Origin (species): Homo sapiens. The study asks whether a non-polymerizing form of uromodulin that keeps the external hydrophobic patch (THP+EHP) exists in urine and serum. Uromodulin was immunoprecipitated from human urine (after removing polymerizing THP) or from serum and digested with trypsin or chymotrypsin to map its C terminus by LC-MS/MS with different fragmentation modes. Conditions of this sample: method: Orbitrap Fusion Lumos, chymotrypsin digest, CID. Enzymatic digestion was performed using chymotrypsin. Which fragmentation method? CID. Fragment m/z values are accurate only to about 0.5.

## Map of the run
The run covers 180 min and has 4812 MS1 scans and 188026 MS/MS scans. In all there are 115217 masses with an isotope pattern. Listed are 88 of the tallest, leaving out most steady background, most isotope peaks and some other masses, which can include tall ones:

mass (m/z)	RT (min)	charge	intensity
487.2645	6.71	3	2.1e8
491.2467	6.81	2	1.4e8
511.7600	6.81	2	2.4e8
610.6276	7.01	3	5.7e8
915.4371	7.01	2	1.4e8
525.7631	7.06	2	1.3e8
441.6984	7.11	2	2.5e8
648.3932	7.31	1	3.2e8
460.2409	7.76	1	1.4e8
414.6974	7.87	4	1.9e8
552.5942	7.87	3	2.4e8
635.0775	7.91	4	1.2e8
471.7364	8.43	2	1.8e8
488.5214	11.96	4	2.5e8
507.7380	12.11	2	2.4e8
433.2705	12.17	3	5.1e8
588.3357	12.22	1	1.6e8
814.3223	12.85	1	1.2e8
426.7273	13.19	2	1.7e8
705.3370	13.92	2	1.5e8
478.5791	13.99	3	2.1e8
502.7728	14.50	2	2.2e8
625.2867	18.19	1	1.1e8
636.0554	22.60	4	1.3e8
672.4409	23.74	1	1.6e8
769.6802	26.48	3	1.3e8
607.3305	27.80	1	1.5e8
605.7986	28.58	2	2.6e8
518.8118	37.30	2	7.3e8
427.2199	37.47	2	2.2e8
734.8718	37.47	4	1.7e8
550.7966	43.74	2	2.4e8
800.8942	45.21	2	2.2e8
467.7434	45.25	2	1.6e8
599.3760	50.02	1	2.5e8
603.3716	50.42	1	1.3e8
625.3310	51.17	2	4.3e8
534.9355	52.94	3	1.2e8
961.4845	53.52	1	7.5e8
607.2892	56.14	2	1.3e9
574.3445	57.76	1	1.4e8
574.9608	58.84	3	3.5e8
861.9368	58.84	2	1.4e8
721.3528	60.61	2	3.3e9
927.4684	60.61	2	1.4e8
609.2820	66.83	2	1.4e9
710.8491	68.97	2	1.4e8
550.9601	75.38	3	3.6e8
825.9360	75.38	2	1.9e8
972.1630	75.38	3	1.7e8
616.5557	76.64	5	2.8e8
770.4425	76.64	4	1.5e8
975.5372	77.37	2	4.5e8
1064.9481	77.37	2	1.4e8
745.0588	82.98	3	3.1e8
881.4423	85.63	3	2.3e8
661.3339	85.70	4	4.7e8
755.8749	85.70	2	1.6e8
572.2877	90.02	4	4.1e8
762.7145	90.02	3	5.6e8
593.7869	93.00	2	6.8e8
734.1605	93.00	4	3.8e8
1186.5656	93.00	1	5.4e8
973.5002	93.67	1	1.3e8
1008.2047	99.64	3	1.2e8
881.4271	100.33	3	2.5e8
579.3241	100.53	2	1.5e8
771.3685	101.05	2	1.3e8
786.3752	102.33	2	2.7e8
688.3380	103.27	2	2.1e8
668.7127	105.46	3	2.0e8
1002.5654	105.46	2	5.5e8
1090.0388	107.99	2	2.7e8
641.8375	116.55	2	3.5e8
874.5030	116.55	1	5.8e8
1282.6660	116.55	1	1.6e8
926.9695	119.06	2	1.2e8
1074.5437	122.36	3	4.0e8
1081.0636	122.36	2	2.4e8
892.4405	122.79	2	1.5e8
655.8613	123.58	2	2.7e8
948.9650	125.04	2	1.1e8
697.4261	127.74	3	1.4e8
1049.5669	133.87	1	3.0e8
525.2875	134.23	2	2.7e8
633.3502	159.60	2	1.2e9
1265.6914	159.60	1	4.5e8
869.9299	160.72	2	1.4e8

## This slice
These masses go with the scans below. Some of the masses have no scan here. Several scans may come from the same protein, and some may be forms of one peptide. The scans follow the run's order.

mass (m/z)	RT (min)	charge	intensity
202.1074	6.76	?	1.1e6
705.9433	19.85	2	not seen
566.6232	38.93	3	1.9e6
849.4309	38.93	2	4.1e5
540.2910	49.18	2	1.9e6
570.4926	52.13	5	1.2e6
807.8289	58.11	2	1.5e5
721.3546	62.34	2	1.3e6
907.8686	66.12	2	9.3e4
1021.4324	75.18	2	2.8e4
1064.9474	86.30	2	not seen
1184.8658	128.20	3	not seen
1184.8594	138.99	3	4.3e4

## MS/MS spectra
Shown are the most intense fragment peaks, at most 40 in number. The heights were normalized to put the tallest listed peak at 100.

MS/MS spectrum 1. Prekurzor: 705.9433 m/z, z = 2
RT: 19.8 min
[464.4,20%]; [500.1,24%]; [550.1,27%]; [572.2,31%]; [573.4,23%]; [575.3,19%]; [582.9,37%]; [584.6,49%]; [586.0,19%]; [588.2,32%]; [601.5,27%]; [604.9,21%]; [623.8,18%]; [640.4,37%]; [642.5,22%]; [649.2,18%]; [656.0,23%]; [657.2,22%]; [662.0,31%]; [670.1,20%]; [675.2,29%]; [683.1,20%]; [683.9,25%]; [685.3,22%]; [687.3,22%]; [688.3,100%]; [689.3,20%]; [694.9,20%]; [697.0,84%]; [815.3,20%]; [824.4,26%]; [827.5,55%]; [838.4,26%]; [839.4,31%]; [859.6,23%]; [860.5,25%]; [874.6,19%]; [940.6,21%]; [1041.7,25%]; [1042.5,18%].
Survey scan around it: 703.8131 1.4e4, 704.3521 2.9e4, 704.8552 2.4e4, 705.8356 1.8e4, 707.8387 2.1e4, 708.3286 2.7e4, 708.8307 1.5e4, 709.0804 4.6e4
Matched peaks: 697.0 = precursor-H2O++, 827.5 = y8, 584.6 = y6 or b5, 640.4 = b12++ or y12-H2O++, 1041.7 = y10, 940.6 = y9, 1042.5 = y10 isotope
Ranking:
* LKQTISRPKGVAL, 0.99
Protein: Immunoglobulin heavy constant mu (IGHM, P01871) (or a close relative)

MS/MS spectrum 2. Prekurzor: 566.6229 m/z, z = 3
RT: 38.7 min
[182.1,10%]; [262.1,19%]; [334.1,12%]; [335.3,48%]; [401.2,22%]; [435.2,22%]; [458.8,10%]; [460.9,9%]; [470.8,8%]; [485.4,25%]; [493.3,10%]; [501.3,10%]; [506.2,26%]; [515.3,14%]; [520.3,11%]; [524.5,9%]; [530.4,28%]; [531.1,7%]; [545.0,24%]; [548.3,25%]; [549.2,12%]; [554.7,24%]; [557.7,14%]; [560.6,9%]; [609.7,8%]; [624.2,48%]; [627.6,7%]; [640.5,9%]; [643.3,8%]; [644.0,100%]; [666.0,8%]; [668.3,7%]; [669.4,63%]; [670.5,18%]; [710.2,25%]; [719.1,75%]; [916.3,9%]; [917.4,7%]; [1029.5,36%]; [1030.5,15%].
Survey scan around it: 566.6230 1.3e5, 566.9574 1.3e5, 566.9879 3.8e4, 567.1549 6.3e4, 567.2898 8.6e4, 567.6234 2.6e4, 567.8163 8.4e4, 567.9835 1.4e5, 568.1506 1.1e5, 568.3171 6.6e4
Matched peaks: 719.1 = y13++, 669.4 = y6, 335.3 = y6++ or a3, 1029.5 = b9, 506.2 = b9-H2O++, 485.4 = y4, 401.2 = b7++, 262.1 = b2, 670.5 = y6 isotope, 1030.5 = b9 isotope, 515.3 = b9++, 458.8 = b8++, 560.6 = precursor-H2O+++, 916.3 = b8, 609.7 = y11-H2O++, 668.3 = y12++, 917.4 = b8 isotope
Ranking:
* TC[Carbamidomethyl]TVTHTDLPSPLKQ, 0.90
Protein: Immunoglobulin heavy constant mu (IGHM, P01871) (or a close relative)

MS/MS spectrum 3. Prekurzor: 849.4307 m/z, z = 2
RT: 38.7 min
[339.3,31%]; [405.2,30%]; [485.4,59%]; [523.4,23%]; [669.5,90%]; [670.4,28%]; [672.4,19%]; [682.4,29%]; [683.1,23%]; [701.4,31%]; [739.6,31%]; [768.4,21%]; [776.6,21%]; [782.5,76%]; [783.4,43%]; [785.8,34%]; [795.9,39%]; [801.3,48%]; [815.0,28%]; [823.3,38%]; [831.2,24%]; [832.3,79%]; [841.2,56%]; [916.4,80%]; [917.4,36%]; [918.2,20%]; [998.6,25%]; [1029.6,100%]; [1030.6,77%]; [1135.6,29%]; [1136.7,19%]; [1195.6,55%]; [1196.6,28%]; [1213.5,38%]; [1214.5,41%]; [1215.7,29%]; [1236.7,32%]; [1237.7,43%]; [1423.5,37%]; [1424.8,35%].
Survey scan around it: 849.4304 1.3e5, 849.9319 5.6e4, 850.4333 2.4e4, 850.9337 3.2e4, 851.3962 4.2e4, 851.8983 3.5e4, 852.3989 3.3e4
The same neutral mass as scan 2, in a different charge state and at about the same time. Recurring here: scan 2's b8, b9, y4 and y6.
Matched peaks: 1029.6 = b9, 669.5 = y6, 916.4 = b8, 1030.6 = b9 isotope, 782.5 = y7, 485.4 = y4, 1195.6 = b11-H2O, 801.3 = b7, 783.4 = y7 isotope, 1213.5 = b11, 1423.5 = b13, 917.4 = b8 isotope, 1236.7 = y11, 1135.6 = y10, 682.4 = b6-H2O, 1196.6 = b11-H2O isotope, 670.4 = y6 isotope, 998.6 = y9, 776.6 = b14++, 672.4 = a6, 1136.7 = y10 isotope
Ranking:
* TC[Carbamidomethyl]TVTHTDLPSPLKQ, 0.99
Protein: Immunoglobulin heavy constant mu (IGHM, P01871) (or a close relative)

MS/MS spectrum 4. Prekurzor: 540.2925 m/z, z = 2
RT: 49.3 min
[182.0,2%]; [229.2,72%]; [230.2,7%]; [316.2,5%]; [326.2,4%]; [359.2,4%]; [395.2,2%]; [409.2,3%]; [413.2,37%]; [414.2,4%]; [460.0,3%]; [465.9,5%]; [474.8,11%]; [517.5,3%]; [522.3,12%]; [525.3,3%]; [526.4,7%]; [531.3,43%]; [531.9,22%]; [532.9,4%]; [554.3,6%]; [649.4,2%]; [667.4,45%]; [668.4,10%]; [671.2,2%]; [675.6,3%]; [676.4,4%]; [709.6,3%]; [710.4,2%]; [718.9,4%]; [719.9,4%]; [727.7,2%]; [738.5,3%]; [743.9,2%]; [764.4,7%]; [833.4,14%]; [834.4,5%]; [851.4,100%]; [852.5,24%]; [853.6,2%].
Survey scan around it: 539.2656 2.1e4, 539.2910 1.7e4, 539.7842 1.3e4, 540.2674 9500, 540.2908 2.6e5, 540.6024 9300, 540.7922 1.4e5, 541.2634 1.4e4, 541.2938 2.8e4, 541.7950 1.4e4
Matched peaks: 851.4 = b8, 229.2 = y2, 667.4 = b6, 531.3 = precursor-H2O++, 413.2 = y4, 852.5 = b8 isotope, 833.4 = b8-H2O, 474.8 = b9++, 668.4 = b6 isotope, 764.4 = b7, 526.4 = y5, 554.3 = b5, 316.2 = y3, 834.4 = b8-H2O isotope, 414.2 = y4 isotope, 649.4 = b6-H2O, 395.2 = y4-H2O
Ranking:
* VTHTDLPSPL, 0.99
Protein: Immunoglobulin heavy constant mu (IGHM, P01871) (or a close relative)

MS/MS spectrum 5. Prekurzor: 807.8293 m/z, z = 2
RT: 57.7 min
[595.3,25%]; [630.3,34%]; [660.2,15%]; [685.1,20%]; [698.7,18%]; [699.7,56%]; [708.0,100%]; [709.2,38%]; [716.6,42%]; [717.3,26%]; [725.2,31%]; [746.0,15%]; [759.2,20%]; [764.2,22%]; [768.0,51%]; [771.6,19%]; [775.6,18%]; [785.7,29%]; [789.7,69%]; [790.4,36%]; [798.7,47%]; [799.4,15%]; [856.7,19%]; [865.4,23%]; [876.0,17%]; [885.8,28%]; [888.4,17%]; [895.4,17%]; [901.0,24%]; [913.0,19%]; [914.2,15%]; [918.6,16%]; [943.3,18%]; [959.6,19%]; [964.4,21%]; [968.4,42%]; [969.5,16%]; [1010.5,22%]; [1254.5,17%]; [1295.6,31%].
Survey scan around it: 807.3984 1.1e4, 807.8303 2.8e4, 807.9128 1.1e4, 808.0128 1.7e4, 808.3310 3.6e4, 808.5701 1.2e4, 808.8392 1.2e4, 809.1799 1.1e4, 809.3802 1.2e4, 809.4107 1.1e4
Matched peaks: 708.0 = y11++, 798.7 = precursor-H2O++, 595.3 = y5, 1010.5 = y8, 895.4 = y7, 1254.5 = y10, 888.4 = b7-H2O
Ranking:
* SIC[Carbamidomethyl]EDDWNSGERF, 0.99
Protein: Immunoglobulin heavy constant mu (IGHM, P01871)

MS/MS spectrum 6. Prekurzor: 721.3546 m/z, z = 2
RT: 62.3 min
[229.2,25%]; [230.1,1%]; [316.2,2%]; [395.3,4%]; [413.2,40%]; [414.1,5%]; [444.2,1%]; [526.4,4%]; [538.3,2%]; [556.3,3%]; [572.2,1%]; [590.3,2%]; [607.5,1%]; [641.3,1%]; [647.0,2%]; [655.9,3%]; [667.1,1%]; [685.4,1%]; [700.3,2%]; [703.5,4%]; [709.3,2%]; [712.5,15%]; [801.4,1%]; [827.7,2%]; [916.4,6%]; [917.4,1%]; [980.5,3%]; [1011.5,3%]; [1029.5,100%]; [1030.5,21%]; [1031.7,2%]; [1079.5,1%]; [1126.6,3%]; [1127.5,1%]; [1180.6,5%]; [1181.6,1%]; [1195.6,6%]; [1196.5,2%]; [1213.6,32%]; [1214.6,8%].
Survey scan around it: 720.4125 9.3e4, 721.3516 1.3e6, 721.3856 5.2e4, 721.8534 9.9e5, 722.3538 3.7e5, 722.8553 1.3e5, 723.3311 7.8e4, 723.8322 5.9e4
Against scan 3, the neutral mass is about 256.15 Da lighter. Recurring here: that scan's b7, b8, b9 and b11. Shifted by that mass: scan 3's y4 to 229.2 (y2 here), y6 to 413.2 (y4 here), y7 to 526.4 (y5 here), y11 to 980.5 (y9 here).
Matched peaks: 1029.5 = b9, 413.2 = y4, 1213.6 = b11, 229.2 = y2, 1030.5 = b9 isotope, 712.5 = precursor-H2O++, 1214.6 = b11 isotope, 916.4 = b8, 1195.6 = b11-H2O, 414.1 = y4 isotope, 1180.6 = y11, 526.4 = y5, 395.3 = y4-H2O, 1126.6 = b10, 980.5 = y9, 655.9 = b12++, 1011.5 = b9-H2O, 316.2 = y3, 700.3 = b6, 801.4 = b7, 1181.6 = y11 isotope, 1127.5 = b10 isotope, 917.4 = b8 isotope, 444.2 = b4-H2O
Ranking:
* TC[Carbamidomethyl]TVTHTDLPSPL, 0.99
Protein: Immunoglobulin heavy constant mu (IGHM, P01871) (or a close relative)

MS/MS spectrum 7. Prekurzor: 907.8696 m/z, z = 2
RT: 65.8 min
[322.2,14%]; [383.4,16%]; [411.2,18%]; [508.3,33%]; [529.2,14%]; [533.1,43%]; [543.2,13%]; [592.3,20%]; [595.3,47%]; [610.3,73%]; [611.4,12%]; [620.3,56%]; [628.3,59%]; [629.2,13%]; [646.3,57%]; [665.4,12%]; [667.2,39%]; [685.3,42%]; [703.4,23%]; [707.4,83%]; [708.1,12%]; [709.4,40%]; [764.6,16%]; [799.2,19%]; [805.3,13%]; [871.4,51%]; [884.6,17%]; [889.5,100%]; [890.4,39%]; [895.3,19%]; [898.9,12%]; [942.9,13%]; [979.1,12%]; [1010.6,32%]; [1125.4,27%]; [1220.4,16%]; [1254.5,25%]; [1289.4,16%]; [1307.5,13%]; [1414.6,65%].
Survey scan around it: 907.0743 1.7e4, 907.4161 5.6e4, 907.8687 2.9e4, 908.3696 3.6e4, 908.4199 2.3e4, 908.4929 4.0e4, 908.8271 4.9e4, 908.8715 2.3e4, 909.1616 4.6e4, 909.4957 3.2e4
Against scan 5, the neutral mass is about 200.08 Da heavier. Shared peaks include scan 5's y5, y7, y8 and y10.
Matched peaks: 1414.6 = y11, 595.3 = y5, 709.4 = y6, 508.3 = y4, 1010.6 = y8, 1125.4 = y9, 1254.5 = y10, 895.3 = y7, 764.6 = y12++, 1220.4 = b10, 1289.4 = b11-H2O, 322.2 = y2, 1307.5 = b11, 543.2 = b5-H2O, 805.3 = b7, 898.9 = precursor-H2O++
Ranking:
* EASIC[Carbamidomethyl]EDDWNSGERF, 0.99
Protein: Immunoglobulin heavy constant mu (IGHM, P01871)

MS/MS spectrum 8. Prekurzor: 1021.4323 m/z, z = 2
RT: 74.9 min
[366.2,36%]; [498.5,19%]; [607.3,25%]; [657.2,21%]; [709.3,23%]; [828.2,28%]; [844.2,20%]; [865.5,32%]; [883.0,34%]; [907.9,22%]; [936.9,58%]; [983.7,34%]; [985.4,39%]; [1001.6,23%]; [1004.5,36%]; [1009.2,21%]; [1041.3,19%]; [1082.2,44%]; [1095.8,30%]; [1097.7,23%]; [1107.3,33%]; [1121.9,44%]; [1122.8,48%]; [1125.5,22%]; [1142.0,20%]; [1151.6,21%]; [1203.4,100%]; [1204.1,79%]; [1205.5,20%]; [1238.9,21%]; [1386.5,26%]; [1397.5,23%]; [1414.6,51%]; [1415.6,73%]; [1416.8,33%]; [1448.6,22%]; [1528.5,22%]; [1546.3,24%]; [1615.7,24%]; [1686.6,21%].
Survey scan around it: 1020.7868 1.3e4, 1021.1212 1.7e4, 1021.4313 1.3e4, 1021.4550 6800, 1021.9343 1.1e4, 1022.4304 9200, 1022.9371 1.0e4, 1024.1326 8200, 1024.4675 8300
Against scan 7, the neutral mass is about 227.13 Da heavier. The peaks in common include that scan's y6, y9 and y11.
Matched peaks: 1414.6 = y11, 1397.5 = y11-NH3, 709.3 = y6, 907.9 = y15++, 1125.5 = y9
Ranking:
* AVGEASIC[Carbamidomethyl]EDDWNSGERF, 0.85
Protein: Immunoglobulin heavy constant mu (IGHM, P01871)

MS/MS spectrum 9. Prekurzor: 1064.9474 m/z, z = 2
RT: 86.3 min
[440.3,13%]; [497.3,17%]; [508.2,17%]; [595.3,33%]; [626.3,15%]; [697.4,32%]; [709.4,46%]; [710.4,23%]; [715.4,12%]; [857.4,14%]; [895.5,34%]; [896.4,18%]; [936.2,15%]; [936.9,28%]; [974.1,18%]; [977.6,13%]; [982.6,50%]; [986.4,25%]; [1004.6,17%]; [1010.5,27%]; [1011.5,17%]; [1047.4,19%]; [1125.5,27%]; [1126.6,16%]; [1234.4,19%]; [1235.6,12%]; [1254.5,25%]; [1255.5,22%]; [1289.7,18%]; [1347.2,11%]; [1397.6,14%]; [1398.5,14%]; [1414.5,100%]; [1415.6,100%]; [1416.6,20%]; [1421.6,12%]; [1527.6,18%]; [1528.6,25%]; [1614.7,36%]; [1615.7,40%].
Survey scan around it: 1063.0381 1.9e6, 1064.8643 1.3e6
Against scan 8, the neutral mass is about 87.03 Da heavier. The peaks in common include scan 8's y6, y9 and y11.
Matched peaks: 1415.6 = y11 isotope, 1414.5 = y11, 982.6 = b18++, 709.4 = y6, 1615.7 = y13 isotope, 1614.7 = y13, 895.5 = y7, 595.3 = y5, 697.4 = b8-H2O, 1010.5 = y8, 1125.5 = y9, 986.4 = b10-H2O or y17++, 1254.5 = y10, 710.4 = y6 isotope, 1255.5 = y10 isotope, 1234.4 = b12, 896.4 = y7 isotope, 1527.6 = y12, 508.2 = y4, 497.3 = b6-H2O, 1011.5 = y8 isotope, 1126.6 = y9 isotope, 1397.6 = y11-NH3, 857.4 = b9-H2O, 1398.5 = y11-NH3 isotope, 1235.6 = b12 isotope, 715.4 = b8
Ranking:
* SAVGEASIC[Carbamidomethyl]EDDWNSGERF, 0.99
Protein: Immunoglobulin heavy constant mu (IGHM, P01871)

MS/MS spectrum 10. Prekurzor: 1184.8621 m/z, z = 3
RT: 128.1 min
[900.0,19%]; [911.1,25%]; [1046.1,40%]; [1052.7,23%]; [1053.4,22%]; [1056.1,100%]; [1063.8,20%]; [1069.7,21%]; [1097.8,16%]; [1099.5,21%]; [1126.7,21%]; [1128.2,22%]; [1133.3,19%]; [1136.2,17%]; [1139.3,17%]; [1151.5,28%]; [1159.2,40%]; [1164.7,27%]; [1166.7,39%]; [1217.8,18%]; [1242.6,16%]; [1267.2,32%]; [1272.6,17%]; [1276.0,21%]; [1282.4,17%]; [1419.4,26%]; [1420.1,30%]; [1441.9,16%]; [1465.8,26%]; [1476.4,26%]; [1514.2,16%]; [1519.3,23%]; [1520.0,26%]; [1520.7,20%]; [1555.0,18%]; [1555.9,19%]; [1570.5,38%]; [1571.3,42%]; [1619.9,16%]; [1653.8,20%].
Matched peaks: 1056.1 = b19++, 1159.2 = y20++, 1570.5 = b28++, 1419.4 = y24++, 1519.3 = y26++, 1555.0 = y27++, 1441.9 = y13
Ranking:
* SAVGEASIC[Carbamidomethyl]EDDWNSGERFTC[Carbamidomethyl]TVTHTDLPSPL as its M+1 isotope, 0.40
* SAVGEASIC[Carbamidomethyl]EDDWN[Deamidated]SGERFTC[Carbamidomethyl]TVTHTDLPSPL, 0.10
Protein: Immunoglobulin heavy constant mu (IGHM, P01871), if the peptide is right

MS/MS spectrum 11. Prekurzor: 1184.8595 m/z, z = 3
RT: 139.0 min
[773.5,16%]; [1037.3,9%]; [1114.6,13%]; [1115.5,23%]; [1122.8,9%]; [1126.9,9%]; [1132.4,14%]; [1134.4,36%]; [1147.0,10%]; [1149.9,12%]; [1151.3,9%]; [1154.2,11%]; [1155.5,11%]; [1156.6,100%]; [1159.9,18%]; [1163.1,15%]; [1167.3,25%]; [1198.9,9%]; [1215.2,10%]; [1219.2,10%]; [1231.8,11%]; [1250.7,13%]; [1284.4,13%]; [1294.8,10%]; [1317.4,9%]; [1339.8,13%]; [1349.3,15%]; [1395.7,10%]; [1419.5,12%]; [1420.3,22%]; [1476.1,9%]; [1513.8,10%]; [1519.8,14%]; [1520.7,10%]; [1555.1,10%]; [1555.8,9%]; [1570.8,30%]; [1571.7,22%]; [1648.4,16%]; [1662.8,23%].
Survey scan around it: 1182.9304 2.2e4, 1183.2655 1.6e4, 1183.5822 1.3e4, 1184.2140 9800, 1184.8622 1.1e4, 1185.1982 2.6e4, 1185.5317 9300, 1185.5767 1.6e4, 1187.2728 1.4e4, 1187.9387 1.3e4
Matched peaks: 1570.8 = b28++ or y14-H2O, 1662.8 = b30++, 1648.4 = y29++, 1132.4 = y30+++, 1519.8 = y26++, 1339.8 = y23++, 1419.5 = y24++, 1555.1 = y27++, 1037.3 = y27+++, 1476.1 = y25++
Ranking:
* SAVGEASIC[Carbamidomethyl]EDDWN[Deamidated]SGERFTC[Carbamidomethyl]TVTHTDLPSPL, 0.60
Protein: Immunoglobulin heavy constant mu (IGHM, P01871), if the peptide is right

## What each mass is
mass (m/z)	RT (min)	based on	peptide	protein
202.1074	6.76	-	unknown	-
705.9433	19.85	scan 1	LKQTISRPKGVAL	IGHM (or a close relative)
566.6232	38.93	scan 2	TC[Carbamidomethyl]TVTHTDLPSPLKQ	IGHM (or a close relative)
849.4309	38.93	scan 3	TC[Carbamidomethyl]TVTHTDLPSPLKQ	IGHM (or a close relative)
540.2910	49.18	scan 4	VTHTDLPSPL	IGHM (or a close relative)
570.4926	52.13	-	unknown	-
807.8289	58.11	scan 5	SIC[Carbamidomethyl]EDDWNSGERF	IGHM
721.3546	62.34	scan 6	TC[Carbamidomethyl]TVTHTDLPSPL	IGHM (or a close relative)
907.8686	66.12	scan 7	EASIC[Carbamidomethyl]EDDWNSGERF	IGHM
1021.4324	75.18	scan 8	AVGEASIC[Carbamidomethyl]EDDWNSGERF	IGHM
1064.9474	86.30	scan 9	SAVGEASIC[Carbamidomethyl]EDDWNSGERF	IGHM
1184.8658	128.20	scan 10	SAVGEASIC[Carbamidomethyl]EDDWNSGERFTC[Carbamidomethyl]TVTHTDLPSPL as its M+1 isotope (only a guess)	IGHM, if the peptide is right
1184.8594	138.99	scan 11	SAVGEASIC[Carbamidomethyl]EDDWN[Deamidated]SGERFTC[Carbamidomethyl]TVTHTDLPSPL (uncertain)	IGHM, if the peptide is right

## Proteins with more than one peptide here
- Scans 1, 2, 3, 4, 5, 6, 7, 8 and 9: 8 peptides of Immunoglobulin heavy constant mu (IGHM, P01871). These scans cover residues 283-326 of its 474 residues. 4 of the peptides could also come from a close relative. Scans 10 and 11 may belong here too.